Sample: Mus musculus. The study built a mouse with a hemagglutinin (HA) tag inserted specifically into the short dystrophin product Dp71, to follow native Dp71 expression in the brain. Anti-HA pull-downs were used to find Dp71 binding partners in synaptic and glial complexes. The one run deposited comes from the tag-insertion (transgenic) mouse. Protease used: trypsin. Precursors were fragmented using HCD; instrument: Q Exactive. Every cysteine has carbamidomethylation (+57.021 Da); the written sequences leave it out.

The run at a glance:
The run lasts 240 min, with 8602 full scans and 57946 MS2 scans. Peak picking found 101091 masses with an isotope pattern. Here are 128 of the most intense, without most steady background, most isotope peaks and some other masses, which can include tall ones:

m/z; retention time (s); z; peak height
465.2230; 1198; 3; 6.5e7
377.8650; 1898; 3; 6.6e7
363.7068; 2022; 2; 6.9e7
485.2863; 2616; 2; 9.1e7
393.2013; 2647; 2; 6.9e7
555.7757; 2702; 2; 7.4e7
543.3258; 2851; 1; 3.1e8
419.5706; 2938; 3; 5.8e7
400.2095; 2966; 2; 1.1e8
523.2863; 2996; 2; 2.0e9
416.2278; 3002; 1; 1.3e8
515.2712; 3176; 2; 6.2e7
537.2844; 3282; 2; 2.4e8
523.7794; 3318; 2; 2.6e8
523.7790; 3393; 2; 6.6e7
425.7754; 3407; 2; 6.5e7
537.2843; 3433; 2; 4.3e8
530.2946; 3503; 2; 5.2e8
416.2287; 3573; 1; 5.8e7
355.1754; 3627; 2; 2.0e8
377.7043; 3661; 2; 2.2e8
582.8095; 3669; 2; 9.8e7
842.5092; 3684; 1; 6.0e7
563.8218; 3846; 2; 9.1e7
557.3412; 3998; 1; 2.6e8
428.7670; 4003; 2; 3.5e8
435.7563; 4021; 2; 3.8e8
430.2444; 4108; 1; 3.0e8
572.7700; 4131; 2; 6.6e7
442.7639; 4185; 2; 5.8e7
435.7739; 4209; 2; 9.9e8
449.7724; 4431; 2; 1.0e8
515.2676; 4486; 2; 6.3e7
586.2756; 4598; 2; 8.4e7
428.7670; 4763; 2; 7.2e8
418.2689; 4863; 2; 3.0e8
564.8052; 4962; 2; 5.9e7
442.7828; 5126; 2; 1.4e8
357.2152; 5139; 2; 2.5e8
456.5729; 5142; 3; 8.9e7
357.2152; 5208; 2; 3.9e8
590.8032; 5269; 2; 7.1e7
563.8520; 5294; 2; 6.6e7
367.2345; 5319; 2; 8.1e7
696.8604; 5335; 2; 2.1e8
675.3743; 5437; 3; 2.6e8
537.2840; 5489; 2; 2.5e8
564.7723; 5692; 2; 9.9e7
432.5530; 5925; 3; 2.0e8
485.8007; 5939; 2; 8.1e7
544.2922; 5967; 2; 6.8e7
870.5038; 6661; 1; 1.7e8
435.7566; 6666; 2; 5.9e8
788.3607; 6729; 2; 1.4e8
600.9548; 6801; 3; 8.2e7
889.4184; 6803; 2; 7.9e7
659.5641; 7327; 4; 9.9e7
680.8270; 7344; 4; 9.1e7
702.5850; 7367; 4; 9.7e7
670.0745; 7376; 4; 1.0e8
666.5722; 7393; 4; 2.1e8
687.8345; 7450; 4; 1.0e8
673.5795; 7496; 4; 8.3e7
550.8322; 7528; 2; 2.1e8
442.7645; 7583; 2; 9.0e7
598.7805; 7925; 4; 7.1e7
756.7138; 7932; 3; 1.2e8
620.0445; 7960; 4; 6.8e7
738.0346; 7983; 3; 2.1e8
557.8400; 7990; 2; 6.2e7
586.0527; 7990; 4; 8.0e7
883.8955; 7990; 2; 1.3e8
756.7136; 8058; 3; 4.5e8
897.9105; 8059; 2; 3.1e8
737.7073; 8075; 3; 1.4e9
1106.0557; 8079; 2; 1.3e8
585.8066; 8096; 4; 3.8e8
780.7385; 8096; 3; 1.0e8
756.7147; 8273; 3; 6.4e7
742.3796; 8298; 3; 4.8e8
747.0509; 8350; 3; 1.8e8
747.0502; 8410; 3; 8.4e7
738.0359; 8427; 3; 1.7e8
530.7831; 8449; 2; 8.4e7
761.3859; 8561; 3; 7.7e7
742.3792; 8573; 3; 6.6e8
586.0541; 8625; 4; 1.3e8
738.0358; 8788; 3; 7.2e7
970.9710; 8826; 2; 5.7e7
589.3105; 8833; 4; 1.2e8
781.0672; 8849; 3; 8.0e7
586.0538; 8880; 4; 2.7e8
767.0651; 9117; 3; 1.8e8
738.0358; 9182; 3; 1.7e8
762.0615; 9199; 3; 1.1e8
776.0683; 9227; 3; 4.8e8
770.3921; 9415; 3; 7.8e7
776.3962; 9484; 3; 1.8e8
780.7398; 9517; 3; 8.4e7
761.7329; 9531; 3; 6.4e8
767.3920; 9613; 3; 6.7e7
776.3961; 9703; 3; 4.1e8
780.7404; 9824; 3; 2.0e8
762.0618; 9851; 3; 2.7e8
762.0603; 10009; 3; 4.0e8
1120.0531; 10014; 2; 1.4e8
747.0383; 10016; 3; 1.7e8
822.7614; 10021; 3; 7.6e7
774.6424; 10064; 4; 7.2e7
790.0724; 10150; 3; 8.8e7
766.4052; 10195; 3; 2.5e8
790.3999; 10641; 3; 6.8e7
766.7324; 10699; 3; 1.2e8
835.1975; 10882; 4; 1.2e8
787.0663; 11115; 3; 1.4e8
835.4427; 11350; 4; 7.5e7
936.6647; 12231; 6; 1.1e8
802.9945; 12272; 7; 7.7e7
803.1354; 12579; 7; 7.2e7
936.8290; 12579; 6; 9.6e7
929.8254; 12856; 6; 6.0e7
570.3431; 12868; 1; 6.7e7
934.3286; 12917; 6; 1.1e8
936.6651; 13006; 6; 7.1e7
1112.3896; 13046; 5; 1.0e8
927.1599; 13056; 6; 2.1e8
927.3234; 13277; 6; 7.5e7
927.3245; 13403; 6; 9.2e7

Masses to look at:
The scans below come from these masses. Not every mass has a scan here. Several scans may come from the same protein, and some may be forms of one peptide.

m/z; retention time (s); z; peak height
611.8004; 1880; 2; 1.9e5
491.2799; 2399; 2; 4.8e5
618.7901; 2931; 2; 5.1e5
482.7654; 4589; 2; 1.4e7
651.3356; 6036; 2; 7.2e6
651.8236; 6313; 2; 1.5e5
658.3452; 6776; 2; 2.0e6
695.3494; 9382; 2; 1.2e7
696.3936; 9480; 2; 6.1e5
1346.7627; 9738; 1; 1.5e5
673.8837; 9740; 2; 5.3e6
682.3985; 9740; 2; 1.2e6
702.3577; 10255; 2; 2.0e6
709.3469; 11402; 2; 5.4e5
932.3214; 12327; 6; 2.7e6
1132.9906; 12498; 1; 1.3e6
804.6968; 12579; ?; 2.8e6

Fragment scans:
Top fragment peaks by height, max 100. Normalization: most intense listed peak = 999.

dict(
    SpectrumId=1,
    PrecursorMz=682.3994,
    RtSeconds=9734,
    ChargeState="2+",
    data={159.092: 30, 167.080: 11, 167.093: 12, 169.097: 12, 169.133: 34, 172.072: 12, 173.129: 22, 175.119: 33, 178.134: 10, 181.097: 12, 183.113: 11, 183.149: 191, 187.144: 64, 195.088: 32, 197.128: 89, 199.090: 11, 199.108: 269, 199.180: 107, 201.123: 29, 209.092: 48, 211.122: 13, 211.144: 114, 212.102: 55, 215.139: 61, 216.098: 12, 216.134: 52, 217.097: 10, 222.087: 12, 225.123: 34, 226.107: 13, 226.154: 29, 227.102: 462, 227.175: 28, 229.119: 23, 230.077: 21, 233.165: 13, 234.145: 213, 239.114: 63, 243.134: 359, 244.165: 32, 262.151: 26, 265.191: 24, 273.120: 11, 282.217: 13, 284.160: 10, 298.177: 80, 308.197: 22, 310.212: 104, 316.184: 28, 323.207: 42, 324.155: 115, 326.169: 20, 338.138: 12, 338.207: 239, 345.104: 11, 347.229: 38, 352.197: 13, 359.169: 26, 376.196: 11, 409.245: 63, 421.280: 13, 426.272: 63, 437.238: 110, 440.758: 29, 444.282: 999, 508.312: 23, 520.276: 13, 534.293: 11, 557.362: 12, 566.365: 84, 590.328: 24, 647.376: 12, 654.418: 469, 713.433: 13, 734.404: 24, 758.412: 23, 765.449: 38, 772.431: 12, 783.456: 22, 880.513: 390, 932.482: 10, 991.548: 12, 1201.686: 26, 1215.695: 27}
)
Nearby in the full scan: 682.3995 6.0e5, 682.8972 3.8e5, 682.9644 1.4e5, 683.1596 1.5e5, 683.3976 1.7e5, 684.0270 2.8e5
Leading candidate: QLLEPEPIPLSK
Confidence: secure, 99%
From: Oxysterol-binding protein-related protein 6 (Osbpl6, Q8BXR9)
Explained peaks:
m/z 234.145: y2+
m/z 347.229: y3+
m/z 444.282: y4+
m/z 557.362: y5+
m/z 654.418: y6+
m/z 783.456: y7+
m/z 880.513: y8+
m/z 440.758: y8++
m/z 216.134: y2-H2O+
m/z 426.272: y4-H2O+
m/z 765.449: y7-H2O+
m/z 991.548: y9-H2O+
m/z 225.123: b2-NH3+
m/z 338.207: b3-NH3+
m/z 173.129: internal-LS-CO
m/z 183.113: internal-LS-H2O
m/z 183.149: internal-PI-CO
m/z 199.108: internal-EP-CO
m/z 199.180: internal-LL-CO
m/z 201.123: internal-LS
m/z 209.092: internal-EP-H2O
m/z 211.144: internal-PI
m/z 215.139: internal-LE-CO
m/z 227.102: internal-EP
m/z 227.175: internal-LL
m/z 243.134: internal-LE
m/z 298.177: internal-PLS
m/z 308.197: internal-PIP
m/z 324.155: internal-PEP
m/z 421.280: internal-PIPL
m/z 437.238: internal-PEPI
m/z 508.312: internal-PIPLS
m/z 534.293: internal-PEPIP
m/z 647.376: internal-PEPIPL

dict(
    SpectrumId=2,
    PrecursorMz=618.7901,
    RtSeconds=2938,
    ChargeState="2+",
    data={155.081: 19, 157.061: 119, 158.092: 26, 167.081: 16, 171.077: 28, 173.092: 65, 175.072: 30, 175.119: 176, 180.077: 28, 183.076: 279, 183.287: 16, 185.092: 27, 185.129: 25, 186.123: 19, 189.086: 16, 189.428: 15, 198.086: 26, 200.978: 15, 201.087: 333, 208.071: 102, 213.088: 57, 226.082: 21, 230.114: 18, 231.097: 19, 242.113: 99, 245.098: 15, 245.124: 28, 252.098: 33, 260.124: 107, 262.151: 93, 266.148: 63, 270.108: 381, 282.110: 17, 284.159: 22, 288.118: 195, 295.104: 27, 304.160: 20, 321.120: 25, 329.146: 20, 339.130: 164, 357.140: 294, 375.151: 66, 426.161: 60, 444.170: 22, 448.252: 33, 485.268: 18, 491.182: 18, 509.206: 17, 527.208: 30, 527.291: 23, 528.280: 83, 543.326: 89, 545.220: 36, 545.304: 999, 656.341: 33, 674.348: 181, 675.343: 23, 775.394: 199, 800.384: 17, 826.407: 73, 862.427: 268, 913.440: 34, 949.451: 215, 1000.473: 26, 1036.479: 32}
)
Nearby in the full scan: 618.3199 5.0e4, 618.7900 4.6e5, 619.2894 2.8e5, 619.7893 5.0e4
Leading candidate: (fo)-TASSSTEPSVSR
Confidence: probable, 90%
From: Oxysterol-binding protein-related protein 6 (Osbpl6, Q8BXR9)
Explained peaks:
m/z 175.119: y1+
m/z 262.151: y2+
m/z 448.252: y4+
m/z 545.304: y5+
m/z 674.348: y6+
m/z 775.394: y7+
m/z 862.427: y8+
m/z 949.451: y9+
m/z 201.087: b2+
m/z 288.118: b3+
m/z 375.151: b4+
m/z 158.092: y1-NH3+
m/z 245.124: y2-NH3+
m/z 527.291: y5-H2O+
m/z 528.280: y5-NH3+
m/z 656.341: y6-H2O+
m/z 183.076: b2-H2O+
m/z 270.108: b3-H2O+
m/z 357.140: b4-H2O+
m/z 444.170: b5-H2O+
m/z 545.220: b6-H2O+
m/z 173.092: a2+
m/z 260.124: a3+
m/z 157.061: internal-SS-H2O
m/z 167.081: internal-PS-H2O
m/z 171.077: internal-ST-H2O
m/z 175.072: internal-SS
m/z 185.092: internal-PS
m/z 189.086: internal-ST
m/z 213.088: internal-TE-H2O
m/z 231.097: internal-TE
m/z 266.148: internal-PSV-H2O
m/z 284.159: internal-PSV

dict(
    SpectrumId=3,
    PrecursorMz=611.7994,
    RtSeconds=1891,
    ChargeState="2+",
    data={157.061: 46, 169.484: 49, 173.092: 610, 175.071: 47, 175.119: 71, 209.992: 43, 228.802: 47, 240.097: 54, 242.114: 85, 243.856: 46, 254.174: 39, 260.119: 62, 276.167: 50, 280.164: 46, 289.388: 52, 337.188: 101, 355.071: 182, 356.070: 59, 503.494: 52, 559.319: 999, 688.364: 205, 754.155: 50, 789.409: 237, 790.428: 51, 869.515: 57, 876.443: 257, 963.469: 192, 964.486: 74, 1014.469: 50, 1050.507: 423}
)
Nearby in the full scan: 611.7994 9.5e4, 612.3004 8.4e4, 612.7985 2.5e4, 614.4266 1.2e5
Leading candidate: TASSSTEPSVSR(me)
Confidence: favoured, 70%
From: Oxysterol-binding protein-related protein 6 (Osbpl6, Q8BXR9), if the peptide is right
Explained peaks:
m/z 276.167: y2+
m/z 559.319: y5+
m/z 688.364: y6+
m/z 789.409: y7+
m/z 876.443: y8+
m/z 963.469: y9+
m/z 1050.507: y10+
m/z 173.092: b2+
m/z 242.114: b3-H2O+
m/z 157.061: internal-SS-H2O
m/z 175.071: internal-SS

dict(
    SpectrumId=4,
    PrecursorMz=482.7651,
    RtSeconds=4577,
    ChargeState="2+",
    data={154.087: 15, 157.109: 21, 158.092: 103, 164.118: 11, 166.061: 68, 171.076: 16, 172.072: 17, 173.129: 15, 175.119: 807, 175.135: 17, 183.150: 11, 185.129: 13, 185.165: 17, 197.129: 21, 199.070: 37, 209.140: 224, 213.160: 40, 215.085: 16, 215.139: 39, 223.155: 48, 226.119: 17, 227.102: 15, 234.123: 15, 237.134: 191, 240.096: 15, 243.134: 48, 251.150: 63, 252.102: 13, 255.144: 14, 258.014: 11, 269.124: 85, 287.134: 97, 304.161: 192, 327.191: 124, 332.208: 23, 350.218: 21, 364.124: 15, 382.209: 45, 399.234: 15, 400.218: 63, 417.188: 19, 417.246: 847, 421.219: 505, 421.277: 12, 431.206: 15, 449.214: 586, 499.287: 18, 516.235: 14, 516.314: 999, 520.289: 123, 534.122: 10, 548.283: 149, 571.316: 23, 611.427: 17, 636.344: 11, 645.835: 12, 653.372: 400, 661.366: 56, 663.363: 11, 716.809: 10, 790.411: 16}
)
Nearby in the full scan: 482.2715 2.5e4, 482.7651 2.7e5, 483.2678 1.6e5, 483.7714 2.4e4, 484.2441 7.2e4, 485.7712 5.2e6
Leading candidate: (pyro)-QSIHVLER
Confidence: secure, 99%
From: Oxysterol-binding protein-related protein 6 (Osbpl6, Q8BXR9)
Explained peaks:
m/z 175.119: y1+
m/z 304.161: y2+
m/z 417.246: y3+
m/z 516.314: y4+
m/z 653.372: y5+
m/z 327.191: y5++
m/z 199.070: b2+
m/z 449.214: b4+
m/z 548.283: b5+
m/z 661.366: b6+
m/z 790.411: b7+
m/z 157.109: y1-H2O+
m/z 158.092: y1-NH3+
m/z 287.134: y2-NH3+
m/z 399.234: y3-H2O+
m/z 400.218: y3-NH3+
m/z 499.287: y4-NH3+
m/z 636.344: y5-NH3+
m/z 431.206: b4-H2O+
m/z 171.076: a2+
m/z 421.219: a4+
m/z 520.289: a5+
m/z 185.165: internal-VL-CO
m/z 209.140: internal-HV-CO
m/z 213.160: internal-VL
m/z 215.139: internal-LE-CO
m/z 223.155: internal-IH-CO
m/z 237.134: internal-HV
m/z 243.134: internal-LE
m/z 251.150: internal-IH
m/z 350.218: internal-IHV

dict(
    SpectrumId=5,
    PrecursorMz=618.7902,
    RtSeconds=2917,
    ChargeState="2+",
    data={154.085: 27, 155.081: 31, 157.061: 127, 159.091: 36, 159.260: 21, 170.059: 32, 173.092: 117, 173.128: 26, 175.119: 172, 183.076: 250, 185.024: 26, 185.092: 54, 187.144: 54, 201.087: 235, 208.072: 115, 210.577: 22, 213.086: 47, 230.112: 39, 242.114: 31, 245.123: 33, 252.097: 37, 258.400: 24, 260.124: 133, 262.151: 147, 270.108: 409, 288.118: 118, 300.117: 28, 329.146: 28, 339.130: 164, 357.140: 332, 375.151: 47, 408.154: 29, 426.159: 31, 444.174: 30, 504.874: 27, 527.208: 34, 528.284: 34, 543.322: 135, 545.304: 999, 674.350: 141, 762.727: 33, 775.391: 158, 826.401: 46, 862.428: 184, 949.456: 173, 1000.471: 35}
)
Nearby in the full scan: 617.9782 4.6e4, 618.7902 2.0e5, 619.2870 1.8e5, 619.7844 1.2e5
Same precursor as scan 2 and at about the same time. Recurring here: scan 2's b4+, y1+, y2+, y5+, y6+, y7+, y8+ and y9+.
Leading candidate: (fo)-TASSSTEPSVSR
Confidence: probable, 85%
From: Oxysterol-binding protein-related protein 6 (Osbpl6, Q8BXR9)
Explained peaks:
m/z 175.119: y1+
m/z 262.151: y2+
m/z 545.304: y5+
m/z 674.350: y6+
m/z 775.391: y7+
m/z 862.428: y8+
m/z 949.456: y9+
m/z 201.087: b2+
m/z 288.118: b3+
m/z 375.151: b4+
m/z 245.123: y2-NH3+
m/z 183.076: b2-H2O+
m/z 270.108: b3-H2O+
m/z 357.140: b4-H2O+
m/z 444.174: b5-H2O+
m/z 173.092: a2+
m/z 260.124: a3+
m/z 185.092: internal-PS

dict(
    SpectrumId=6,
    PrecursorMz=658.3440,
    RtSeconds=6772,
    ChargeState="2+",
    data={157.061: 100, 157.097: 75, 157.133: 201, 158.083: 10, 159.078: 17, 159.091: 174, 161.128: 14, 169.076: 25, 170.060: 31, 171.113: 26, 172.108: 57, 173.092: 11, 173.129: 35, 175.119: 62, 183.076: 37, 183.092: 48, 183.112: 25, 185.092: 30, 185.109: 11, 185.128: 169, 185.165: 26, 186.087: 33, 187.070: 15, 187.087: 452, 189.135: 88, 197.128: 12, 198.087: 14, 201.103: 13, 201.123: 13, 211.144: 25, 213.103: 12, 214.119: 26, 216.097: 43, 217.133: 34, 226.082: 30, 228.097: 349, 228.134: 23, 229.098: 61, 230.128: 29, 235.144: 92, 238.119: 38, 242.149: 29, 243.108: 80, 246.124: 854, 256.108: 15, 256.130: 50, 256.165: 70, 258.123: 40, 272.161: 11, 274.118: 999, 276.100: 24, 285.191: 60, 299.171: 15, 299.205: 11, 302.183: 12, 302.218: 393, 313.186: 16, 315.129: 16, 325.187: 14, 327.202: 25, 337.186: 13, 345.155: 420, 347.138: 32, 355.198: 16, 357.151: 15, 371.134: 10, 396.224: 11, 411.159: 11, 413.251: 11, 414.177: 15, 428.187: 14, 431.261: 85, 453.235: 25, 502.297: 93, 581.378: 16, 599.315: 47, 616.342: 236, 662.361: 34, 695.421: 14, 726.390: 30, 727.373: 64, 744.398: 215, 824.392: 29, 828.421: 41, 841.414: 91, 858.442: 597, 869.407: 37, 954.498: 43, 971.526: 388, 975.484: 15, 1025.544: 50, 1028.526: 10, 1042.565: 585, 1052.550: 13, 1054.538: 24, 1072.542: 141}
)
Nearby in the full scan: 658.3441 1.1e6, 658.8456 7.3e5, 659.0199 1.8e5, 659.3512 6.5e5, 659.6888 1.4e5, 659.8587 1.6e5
Leading candidate: SWALNQNAELR(me)
Confidence: probable, 90%
From: a variant or close relative of Oxysterol-binding protein-related protein 6 (Osbpl6, Q8BXR9)
Explained peaks:
m/z 189.135: y1+
m/z 302.218: y2+
m/z 431.261: y3+
m/z 502.297: y4+
m/z 616.342: y5+
m/z 744.398: y6+
m/z 858.442: y7+
m/z 971.526: y8+
m/z 1042.565: y9+
m/z 274.118: b2+
m/z 345.155: b3+
m/z 172.108: y1-NH3+
m/z 285.191: y2-NH3+
m/z 413.251: y3-H2O+
m/z 599.315: y5-NH3+
m/z 726.390: y6-H2O+
m/z 727.373: y6-NH3+
m/z 841.414: y7-NH3+
m/z 954.498: y8-NH3+
m/z 1025.544: y9-NH3+
m/z 256.108: b2-H2O+
m/z 246.124: a2+
m/z 157.133: internal-AL-CO
m/z 185.128: internal-AL
m/z 186.087: internal-NA
m/z 228.134: internal-LN
m/z 230.128: internal-WA-CO
m/z 243.108: internal-NQ
m/z 258.123: internal-WA
m/z 299.171: internal-ALN
m/z 315.129: internal-NAE
m/z 357.151: internal-NQN
m/z 428.187: internal-NQNA
m/z 159.091: W immonium

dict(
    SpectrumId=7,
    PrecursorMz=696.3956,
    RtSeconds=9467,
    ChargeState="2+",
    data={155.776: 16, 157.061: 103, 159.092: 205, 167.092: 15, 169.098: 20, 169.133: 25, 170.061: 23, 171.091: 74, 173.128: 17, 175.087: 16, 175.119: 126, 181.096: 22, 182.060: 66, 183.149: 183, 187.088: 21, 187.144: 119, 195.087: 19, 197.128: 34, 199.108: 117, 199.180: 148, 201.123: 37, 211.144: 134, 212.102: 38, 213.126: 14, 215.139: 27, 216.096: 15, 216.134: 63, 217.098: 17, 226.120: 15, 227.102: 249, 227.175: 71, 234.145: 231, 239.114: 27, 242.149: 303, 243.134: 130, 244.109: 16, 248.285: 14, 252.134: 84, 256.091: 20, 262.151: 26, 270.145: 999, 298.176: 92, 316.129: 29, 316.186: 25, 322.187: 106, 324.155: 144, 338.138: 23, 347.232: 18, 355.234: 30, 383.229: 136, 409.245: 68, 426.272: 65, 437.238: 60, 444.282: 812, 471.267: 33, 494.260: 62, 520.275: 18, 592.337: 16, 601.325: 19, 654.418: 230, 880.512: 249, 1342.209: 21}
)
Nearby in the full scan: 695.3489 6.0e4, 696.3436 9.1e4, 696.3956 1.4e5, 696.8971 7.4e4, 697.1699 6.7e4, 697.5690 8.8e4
Compared with scan 1, this peptide measures about 27.99 Da heavier. Recurring here: that scan's y2+, y3+, y4+, y6+ and y8+.
Leading candidate: (fo)-QLLEPEPIPLSK
Confidence: probable, 90%
From: Oxysterol-binding protein-related protein 6 (Osbpl6, Q8BXR9)
Explained peaks:
m/z 234.145: y2+
m/z 347.232: y3+
m/z 444.282: y4+
m/z 654.418: y6+
m/z 880.512: y8+
m/z 157.061: b1+
m/z 270.145: b2+
m/z 383.229: b3+
m/z 216.134: y2-H2O+
m/z 426.272: y4-H2O+
m/z 252.134: b2-H2O+
m/z 494.260: b4-H2O+
m/z 242.149: a2+
m/z 355.234: a3+
m/z 173.128: internal-LS-CO
m/z 183.149: internal-PI-CO
m/z 199.108: internal-EP-CO
m/z 199.180: internal-LL-CO
m/z 201.123: internal-LS
m/z 211.144: internal-PI
m/z 215.139: internal-LE-CO
m/z 227.102: internal-EP
m/z 227.175: internal-LL
m/z 243.134: internal-LE
m/z 298.176: internal-PLS
m/z 324.155: internal-PEP
m/z 437.238: internal-PEPI

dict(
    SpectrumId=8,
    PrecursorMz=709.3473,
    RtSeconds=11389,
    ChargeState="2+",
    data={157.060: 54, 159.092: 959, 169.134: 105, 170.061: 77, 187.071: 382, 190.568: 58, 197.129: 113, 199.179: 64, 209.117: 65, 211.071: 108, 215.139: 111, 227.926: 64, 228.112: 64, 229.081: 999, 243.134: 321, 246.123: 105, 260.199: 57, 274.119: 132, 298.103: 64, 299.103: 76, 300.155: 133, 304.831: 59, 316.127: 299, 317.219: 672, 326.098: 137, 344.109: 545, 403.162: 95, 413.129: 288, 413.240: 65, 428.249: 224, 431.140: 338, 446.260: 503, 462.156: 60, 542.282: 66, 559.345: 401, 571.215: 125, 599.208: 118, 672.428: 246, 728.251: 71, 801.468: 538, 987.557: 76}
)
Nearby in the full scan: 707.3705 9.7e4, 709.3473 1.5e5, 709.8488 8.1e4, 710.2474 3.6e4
Leading candidate: (fo)-EADSWEIIEGLK
Confidence: probable, 85%
From: Oxysterol-binding protein-related protein 6 (Osbpl6, Q8BXR9)
Explained peaks:
m/z 260.199: y2+
m/z 317.219: y3+
m/z 446.260: y4+
m/z 559.345: y5+
m/z 672.428: y6+
m/z 801.468: y7+
m/z 987.557: y8+
m/z 229.081: b2+
m/z 344.109: b3+
m/z 431.140: b4+
m/z 428.249: y4-H2O+
m/z 211.071: b2-H2O+
m/z 326.098: b3-H2O+
m/z 413.129: b4-H2O+
m/z 599.208: b5-H2O+
m/z 728.251: b6-H2O+
m/z 187.071: internal-AD
m/z 215.139: internal-EI-CO
m/z 243.134: internal-EI
m/z 246.123: internal-SW-CO
m/z 274.119: internal-SW
m/z 300.155: internal-IEG
m/z 316.127: internal-WE
m/z 403.162: internal-SWE
m/z 413.240: internal-IIEG
m/z 159.092: W immonium

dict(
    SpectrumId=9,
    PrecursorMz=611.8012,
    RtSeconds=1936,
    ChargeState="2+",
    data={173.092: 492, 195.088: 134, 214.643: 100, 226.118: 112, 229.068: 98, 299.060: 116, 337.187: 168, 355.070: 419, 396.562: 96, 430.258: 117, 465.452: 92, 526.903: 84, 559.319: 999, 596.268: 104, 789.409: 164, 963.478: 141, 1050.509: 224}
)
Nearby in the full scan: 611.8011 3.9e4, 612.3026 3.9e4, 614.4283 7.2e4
Leading candidate: TASSSTEPSVSR(me)
Confidence: outside chance, 35%
From: Oxysterol-binding protein-related protein 6 (Osbpl6, Q8BXR9), if the peptide is right
Explained peaks:
m/z 559.319: y5+
m/z 789.409: y7+
m/z 963.478: y9+
m/z 1050.509: y10+
m/z 173.092: b2+

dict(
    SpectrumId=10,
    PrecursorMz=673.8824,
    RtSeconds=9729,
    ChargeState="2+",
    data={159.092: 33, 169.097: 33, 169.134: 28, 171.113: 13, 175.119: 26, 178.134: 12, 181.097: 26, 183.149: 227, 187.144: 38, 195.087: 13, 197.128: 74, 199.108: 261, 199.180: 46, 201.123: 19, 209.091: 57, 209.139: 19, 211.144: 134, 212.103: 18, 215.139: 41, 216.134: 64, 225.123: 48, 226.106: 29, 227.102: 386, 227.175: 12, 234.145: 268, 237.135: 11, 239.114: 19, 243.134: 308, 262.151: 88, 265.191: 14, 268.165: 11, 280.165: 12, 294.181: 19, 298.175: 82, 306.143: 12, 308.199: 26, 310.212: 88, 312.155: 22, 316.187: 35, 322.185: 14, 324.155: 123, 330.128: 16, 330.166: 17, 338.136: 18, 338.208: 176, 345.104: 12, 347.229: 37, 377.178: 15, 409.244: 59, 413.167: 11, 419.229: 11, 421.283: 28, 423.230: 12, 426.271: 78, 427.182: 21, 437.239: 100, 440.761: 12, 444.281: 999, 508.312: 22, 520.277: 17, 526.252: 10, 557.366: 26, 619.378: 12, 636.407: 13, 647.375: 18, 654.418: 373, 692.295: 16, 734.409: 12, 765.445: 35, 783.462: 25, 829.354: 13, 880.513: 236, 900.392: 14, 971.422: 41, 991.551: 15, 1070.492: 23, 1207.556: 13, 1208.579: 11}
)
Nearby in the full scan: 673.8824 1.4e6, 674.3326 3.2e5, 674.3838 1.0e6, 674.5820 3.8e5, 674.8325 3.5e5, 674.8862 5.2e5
Against scan 1, this peptide measures about 17.03 Da lighter. The peaks in common include scan 1's y2+, y3+, y4+, y5+, y6+, y7+, y8+ and y8++.
Leading candidate: (pyro)-QLLEPEPIPLSK
Confidence: secure, 99%
From: Oxysterol-binding protein-related protein 6 (Osbpl6, Q8BXR9)
Explained peaks:
m/z 234.145: y2+
m/z 347.229: y3+
m/z 444.281: y4+
m/z 557.366: y5+
m/z 654.418: y6+
m/z 783.462: y7+
m/z 880.513: y8+
m/z 440.761: y8++
m/z 225.123: b2+
m/z 338.208: b3+
m/z 216.134: y2-H2O+
m/z 426.271: y4-H2O+
m/z 636.407: y6-H2O+
m/z 765.445: y7-H2O+
m/z 991.551: y9-H2O+
m/z 197.128: a2+
m/z 310.212: a3+
m/z 183.149: internal-PI-CO
m/z 199.108: internal-EP-CO
m/z 199.180: internal-LL-CO
m/z 201.123: internal-LS
m/z 209.091: internal-EP-H2O
m/z 211.144: internal-PI
m/z 215.139: internal-LE-CO
m/z 227.102: internal-EP
m/z 227.175: internal-LL
m/z 243.134: internal-LE
m/z 280.165: internal-PLS-H2O
m/z 298.175: internal-PLS
m/z 306.143: internal-PEP-H2O
m/z 308.199: internal-PIP
m/z 324.155: internal-PEP
m/z 421.283: internal-PIPL
m/z 437.239: internal-PEPI
m/z 508.312: internal-PIPLS
m/z 647.375: internal-PEPIPL

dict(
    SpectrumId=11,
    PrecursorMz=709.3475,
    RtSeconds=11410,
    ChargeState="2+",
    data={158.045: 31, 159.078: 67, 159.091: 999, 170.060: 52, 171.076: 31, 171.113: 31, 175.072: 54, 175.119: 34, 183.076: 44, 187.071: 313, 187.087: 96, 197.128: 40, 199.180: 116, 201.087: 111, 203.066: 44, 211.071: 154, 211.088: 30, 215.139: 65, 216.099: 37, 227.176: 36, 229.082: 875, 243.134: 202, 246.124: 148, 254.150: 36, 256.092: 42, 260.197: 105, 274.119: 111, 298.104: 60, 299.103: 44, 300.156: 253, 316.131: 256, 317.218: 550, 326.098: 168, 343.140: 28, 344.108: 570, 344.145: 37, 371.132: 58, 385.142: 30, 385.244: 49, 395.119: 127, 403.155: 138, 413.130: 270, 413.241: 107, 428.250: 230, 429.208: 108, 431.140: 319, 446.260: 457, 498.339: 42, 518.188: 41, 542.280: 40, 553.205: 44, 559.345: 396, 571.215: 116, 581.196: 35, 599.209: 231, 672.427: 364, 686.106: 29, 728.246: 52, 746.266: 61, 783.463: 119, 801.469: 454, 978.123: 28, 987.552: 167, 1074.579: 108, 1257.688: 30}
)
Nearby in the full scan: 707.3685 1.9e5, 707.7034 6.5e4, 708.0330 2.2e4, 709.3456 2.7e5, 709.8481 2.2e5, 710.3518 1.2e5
Same precursor as scan 8 and at about the same time. The peaks in common include that scan's b4+, y2+, y3+, y4+, y5+, y6+, y7+ and y8+.
Leading candidate: (fo)-EADSWEIIEGLK
Confidence: probable, 90%
From: Oxysterol-binding protein-related protein 6 (Osbpl6, Q8BXR9)
Explained peaks:
m/z 260.197: y2+
m/z 317.218: y3+
m/z 446.260: y4+
m/z 559.345: y5+
m/z 672.427: y6+
m/z 801.469: y7+
m/z 987.552: y8+
m/z 1074.579: y9+
m/z 158.045: b1+
m/z 229.082: b2+
m/z 344.108: b3+
m/z 431.140: b4+
m/z 746.266: b6+
m/z 428.250: y4-H2O+
m/z 783.463: y7-H2O+
m/z 211.071: b2-H2O+
m/z 326.098: b3-H2O+
m/z 413.130: b4-H2O+
m/z 599.209: b5-H2O+
m/z 728.246: b6-H2O+
m/z 201.087: a2+
m/z 159.078: internal-AD-CO
m/z 171.113: internal-GL
m/z 175.072: internal-DS-CO
m/z 187.071: internal-AD
m/z 199.180: internal-II-CO
m/z 203.066: internal-DS
m/z 215.139: internal-EI-CO
m/z 227.176: internal-II
m/z 243.134: internal-EI
m/z 246.124: internal-SW-CO
m/z 274.119: internal-SW
m/z 300.156: internal-IEG
m/z 316.131: internal-WE
m/z 413.241: internal-IIEG
m/z 518.188: internal-DSWE
m/z 159.091: W immonium

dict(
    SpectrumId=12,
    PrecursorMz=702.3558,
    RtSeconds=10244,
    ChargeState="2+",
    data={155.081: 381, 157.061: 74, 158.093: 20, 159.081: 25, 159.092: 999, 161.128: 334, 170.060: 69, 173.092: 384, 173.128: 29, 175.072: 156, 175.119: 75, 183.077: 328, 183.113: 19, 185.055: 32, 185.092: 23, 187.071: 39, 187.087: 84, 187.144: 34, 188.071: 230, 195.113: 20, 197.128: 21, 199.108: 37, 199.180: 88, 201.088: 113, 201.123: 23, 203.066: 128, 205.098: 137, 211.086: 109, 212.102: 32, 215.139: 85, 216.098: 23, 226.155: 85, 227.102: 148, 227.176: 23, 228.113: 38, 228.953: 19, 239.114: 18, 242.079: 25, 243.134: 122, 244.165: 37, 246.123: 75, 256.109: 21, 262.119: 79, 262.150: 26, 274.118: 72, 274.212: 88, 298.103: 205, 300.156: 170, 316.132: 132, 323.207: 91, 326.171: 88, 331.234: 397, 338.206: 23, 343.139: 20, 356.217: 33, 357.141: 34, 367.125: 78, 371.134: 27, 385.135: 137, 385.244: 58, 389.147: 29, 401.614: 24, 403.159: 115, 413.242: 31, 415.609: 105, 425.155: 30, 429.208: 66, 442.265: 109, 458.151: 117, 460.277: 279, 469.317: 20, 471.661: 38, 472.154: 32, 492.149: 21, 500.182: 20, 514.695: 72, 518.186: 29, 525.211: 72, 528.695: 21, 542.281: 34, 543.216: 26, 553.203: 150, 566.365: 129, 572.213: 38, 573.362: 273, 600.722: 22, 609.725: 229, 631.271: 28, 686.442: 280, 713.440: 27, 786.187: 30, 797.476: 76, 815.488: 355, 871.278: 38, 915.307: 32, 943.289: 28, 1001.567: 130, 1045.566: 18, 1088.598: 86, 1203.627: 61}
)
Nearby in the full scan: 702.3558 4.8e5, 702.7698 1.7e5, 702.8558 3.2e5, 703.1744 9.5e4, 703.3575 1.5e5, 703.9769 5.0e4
Leading candidate: unidentified

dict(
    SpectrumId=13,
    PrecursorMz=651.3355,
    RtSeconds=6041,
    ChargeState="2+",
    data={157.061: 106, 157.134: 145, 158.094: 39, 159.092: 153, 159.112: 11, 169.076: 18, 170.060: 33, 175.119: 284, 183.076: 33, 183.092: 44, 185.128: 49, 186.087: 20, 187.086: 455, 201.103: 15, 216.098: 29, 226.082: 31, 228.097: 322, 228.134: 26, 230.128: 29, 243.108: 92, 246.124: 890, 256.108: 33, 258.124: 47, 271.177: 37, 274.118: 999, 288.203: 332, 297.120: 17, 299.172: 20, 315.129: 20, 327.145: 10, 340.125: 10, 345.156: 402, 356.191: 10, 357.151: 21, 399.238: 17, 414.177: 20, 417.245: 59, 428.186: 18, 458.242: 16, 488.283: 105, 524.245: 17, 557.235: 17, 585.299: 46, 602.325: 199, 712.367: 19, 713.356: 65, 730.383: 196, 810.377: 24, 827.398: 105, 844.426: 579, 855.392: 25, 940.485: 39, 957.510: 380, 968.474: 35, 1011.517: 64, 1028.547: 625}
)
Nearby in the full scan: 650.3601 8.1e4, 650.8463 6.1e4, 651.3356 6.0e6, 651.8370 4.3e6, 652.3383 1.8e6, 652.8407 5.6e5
Relative to scan 6, this peptide measures about 14.02 Da lighter. Shared peaks include that scan's b2+ and b3+. Moved by the same mass: that scan's y1+ to 175.119, y2+ to 288.203, y3+ to 417.245, y4+ to 488.283, y5+ to 602.325.
Leading candidate: SWALNQNAELR
Confidence: secure, 99%
From: a variant or close relative of Oxysterol-binding protein-related protein 6 (Osbpl6, Q8BXR9)
Explained peaks:
m/z 175.119: y1+
m/z 288.203: y2+
m/z 417.245: y3+
m/z 488.283: y4+
m/z 602.325: y5+
m/z 730.383: y6+
m/z 844.426: y7+
m/z 957.510: y8+
m/z 1028.547: y9+
m/z 274.118: b2+
m/z 345.156: b3+
m/z 458.242: b4+
m/z 158.094: y1-NH3+
m/z 271.177: y2-NH3+
m/z 399.238: y3-H2O+
m/z 585.299: y5-NH3+
m/z 712.367: y6-H2O+
m/z 713.356: y6-NH3+
m/z 827.398: y7-NH3+
m/z 940.485: y8-NH3+
m/z 1011.517: y9-NH3+
m/z 256.108: b2-H2O+
m/z 327.145: b3-H2O+
m/z 246.124: a2+
m/z 157.134: internal-AL-CO
m/z 185.128: internal-AL
m/z 186.087: internal-NA
m/z 228.134: internal-LN
m/z 230.128: internal-WA-CO
m/z 243.108: internal-NQ
m/z 258.124: internal-WA
m/z 297.120: internal-NAE-H2O
m/z 299.172: internal-ALN
m/z 315.129: internal-NAE
m/z 356.191: internal-LNQ
m/z 357.151: internal-NQN
m/z 428.186: internal-NQNA
m/z 159.092: W immonium

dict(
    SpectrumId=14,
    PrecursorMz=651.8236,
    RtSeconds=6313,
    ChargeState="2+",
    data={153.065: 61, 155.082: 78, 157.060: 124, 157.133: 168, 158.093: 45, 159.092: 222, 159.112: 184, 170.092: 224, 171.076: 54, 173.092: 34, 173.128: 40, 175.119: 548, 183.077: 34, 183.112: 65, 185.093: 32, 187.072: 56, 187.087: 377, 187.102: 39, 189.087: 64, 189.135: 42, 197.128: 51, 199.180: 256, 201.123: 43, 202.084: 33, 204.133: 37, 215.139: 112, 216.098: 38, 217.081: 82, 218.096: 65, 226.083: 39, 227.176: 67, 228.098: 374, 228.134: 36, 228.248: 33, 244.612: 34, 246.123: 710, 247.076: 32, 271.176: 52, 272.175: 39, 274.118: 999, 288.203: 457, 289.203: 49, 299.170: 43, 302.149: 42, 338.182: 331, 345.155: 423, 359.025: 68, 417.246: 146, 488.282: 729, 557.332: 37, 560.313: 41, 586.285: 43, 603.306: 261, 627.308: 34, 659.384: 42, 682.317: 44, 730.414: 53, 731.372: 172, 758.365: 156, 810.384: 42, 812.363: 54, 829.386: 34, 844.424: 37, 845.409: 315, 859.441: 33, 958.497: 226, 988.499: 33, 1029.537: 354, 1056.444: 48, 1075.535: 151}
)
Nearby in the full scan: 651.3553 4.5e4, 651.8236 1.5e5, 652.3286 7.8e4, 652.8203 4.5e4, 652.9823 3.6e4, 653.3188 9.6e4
Relative to scan 13, this peptide measures about 0.98 Da heavier. Recurring here: that scan's b2+, b3+, y1+, y2+, y3+ and y4+. Moved by the same mass: that scan's y5+ to 603.306, y6+ to 731.372, y7+ to 845.409, y8+ to 958.497, y9+ to 1029.537.
Leading candidate: SWALNQN(deam)AELR
Confidence: secure, 99%
From: a variant or close relative of Oxysterol-binding protein-related protein 6 (Osbpl6, Q8BXR9)
Explained peaks:
m/z 175.119: y1+
m/z 288.203: y2+
m/z 417.246: y3+
m/z 488.282: y4+
m/z 603.306: y5+
m/z 731.372: y6+
m/z 845.409: y7+
m/z 958.497: y8+
m/z 1029.537: y9+
m/z 274.118: b2+
m/z 345.155: b3+
m/z 158.093: y1-NH3+
m/z 271.176: y2-NH3+
m/z 586.285: y5-NH3+
m/z 246.123: a2+
m/z 187.072: internal-N(deam)A
m/z 228.134: internal-LN
m/z 299.170: internal-ALN
m/z 159.092: W immonium

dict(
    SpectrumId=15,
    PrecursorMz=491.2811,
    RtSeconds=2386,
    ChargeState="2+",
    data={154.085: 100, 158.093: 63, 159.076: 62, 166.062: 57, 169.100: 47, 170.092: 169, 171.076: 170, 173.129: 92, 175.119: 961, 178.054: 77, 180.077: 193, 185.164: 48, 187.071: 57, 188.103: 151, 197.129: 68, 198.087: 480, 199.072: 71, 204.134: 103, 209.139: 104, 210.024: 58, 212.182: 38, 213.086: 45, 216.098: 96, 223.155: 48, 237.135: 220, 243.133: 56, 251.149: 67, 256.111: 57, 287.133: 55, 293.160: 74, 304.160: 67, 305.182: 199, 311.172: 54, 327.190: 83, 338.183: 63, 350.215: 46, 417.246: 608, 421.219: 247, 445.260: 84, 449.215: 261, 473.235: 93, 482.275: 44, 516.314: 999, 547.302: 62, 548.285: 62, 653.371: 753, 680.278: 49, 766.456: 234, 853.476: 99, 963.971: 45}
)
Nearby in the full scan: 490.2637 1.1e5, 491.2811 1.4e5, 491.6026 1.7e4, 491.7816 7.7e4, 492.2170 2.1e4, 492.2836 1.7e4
Against scan 4, this peptide measures about 17.03 Da heavier. Shared peaks include scan 4's y1+, y2+, y3+, y4+, y5+ and y5++. Shifted by that mass: that scan's b2+ to 216.098.
Leading candidate: QSIHVLER
Confidence: secure, 99%
From: Oxysterol-binding protein-related protein 6 (Osbpl6, Q8BXR9)
Explained peaks:
m/z 175.119: y1+
m/z 304.160: y2+
m/z 417.246: y3+
m/z 516.314: y4+
m/z 653.371: y5+
m/z 327.190: y5++
m/z 766.456: y6+
m/z 216.098: b2+
m/z 158.093: y1-NH3+
m/z 287.133: y2-NH3+
m/z 198.087: b2-H2O+
m/z 199.072: b2-NH3+
m/z 311.172: b3-H2O+
m/z 449.215: b4-NH3+
m/z 547.302: b5-H2O+
m/z 548.285: b5-NH3+
m/z 188.103: a2+
m/z 482.275: precursor-H2O++
m/z 209.139: internal-HV-CO
m/z 223.155: internal-IH-CO
m/z 237.135: internal-HV
m/z 243.133: internal-LE
m/z 251.149: internal-IH
m/z 338.183: internal-SIH

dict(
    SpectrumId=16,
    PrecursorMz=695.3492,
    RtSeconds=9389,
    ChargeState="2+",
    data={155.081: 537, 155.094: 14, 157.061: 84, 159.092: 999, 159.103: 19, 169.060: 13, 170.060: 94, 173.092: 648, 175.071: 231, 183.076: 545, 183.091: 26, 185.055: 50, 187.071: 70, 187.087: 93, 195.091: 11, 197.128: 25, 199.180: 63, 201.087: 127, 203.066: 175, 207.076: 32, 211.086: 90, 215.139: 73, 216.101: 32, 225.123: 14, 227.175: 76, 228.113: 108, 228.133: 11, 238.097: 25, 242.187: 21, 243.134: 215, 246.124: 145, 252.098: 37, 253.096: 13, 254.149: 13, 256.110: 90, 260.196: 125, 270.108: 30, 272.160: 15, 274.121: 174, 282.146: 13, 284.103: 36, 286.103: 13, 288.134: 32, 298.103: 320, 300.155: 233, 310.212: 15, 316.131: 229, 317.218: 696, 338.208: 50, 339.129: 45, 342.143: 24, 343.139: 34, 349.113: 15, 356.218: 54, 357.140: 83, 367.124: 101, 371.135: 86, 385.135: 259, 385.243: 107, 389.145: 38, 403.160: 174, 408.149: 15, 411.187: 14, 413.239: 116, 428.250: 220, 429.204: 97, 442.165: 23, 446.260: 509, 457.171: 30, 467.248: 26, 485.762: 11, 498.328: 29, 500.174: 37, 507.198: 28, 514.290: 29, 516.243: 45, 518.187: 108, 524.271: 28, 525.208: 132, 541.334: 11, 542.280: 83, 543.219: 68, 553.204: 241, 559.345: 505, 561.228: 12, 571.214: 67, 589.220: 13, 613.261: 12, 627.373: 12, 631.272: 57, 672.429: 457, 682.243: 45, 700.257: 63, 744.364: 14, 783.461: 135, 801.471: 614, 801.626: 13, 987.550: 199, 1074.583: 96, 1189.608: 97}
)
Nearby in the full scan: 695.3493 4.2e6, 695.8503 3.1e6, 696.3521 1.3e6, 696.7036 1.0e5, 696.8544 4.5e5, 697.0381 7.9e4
Compared with scan 8, the neutral mass is about 28.00 Da lighter. Shared peaks include that scan's y2+, y3+, y4+, y5+, y6+, y7+ and y8+. Shifted by that mass: that scan's b2+ to 201.087.
Leading candidate: EADSWEIIEGLK
Confidence: secure, 99%
From: Oxysterol-binding protein-related protein 6 (Osbpl6, Q8BXR9)
Explained peaks:
m/z 260.196: y2+
m/z 317.218: y3+
m/z 446.260: y4+
m/z 559.345: y5+
m/z 672.429: y6+
m/z 801.471: y7+
m/z 987.550: y8+
m/z 1074.583: y9+
m/z 1189.608: y10+
m/z 201.087: b2+
m/z 589.220: b5+
m/z 242.187: y2-H2O+
m/z 428.250: y4-H2O+
m/z 541.334: y5-H2O+
m/z 783.461: y7-H2O+
m/z 485.762: y8-NH3++
m/z 183.076: b2-H2O+
m/z 298.103: b3-H2O+
m/z 385.135: b4-H2O+
m/z 571.214: b5-H2O+
m/z 700.257: b6-H2O+
m/z 173.092: a2+
m/z 561.228: a5+
m/z 175.071: internal-DS-CO
m/z 185.055: internal-DS-H2O
m/z 187.071: internal-AD
m/z 199.180: internal-II-CO
m/z 203.066: internal-DS
m/z 215.139: internal-EI-CO
m/z 225.123: internal-EI-H2O
m/z 227.175: internal-II
m/z 243.134: internal-EI
m/z 246.124: internal-SW-CO
m/z 256.110: internal-SW-H2O
m/z 274.121: internal-SW
m/z 282.146: internal-IEG-H2O
m/z 288.134: internal-WE-CO
m/z 300.155: internal-IEG
m/z 316.131: internal-WE
m/z 338.208: internal-EII-H2O
m/z 356.218: internal-EII
m/z 371.135: internal-DSW-H2O
m/z 389.145: internal-DSW
m/z 403.160: internal-SWE
m/z 413.239: internal-IIEG
m/z 516.243: internal-SWEI
m/z 518.187: internal-DSWE
m/z 159.092: W immonium

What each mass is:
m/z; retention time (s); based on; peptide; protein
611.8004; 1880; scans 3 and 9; TASSSTEPSVSR(me) (uncertain); Osbpl6, if the peptide is right
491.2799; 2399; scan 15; QSIHVLER; Osbpl6
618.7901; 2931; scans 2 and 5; (fo)-TASSSTEPSVSR; Osbpl6
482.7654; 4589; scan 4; (pyro)-QSIHVLER; Osbpl6
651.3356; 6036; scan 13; SWALNQNAELR; a variant or close relative of Osbpl6
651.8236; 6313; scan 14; SWALNQN(deam)AELR; a variant or close relative of Osbpl6
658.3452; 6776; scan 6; SWALNQNAELR(me); a variant or close relative of Osbpl6
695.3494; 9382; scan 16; EADSWEIIEGLK; Osbpl6
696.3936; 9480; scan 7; (fo)-QLLEPEPIPLSK; Osbpl6
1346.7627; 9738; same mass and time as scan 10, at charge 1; (pyro)-QLLEPEPIPLSK; Osbpl6
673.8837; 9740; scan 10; (pyro)-QLLEPEPIPLSK; Osbpl6
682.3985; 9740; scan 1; QLLEPEPIPLSK; Osbpl6
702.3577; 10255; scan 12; no label; -
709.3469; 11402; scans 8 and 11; (fo)-EADSWEIIEGLK; Osbpl6
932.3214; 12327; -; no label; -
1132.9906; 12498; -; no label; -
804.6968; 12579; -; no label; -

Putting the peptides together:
- Scans 1, 2, 4, 5, 6, 7, 8, 10, 11, 13, 14, 15 and 16: 5 peptides of Oxysterol-binding protein-related protein 6 (Osbpl6, Q8BXR9) or of its close relatives. Scans 3 and 9 may belong here too.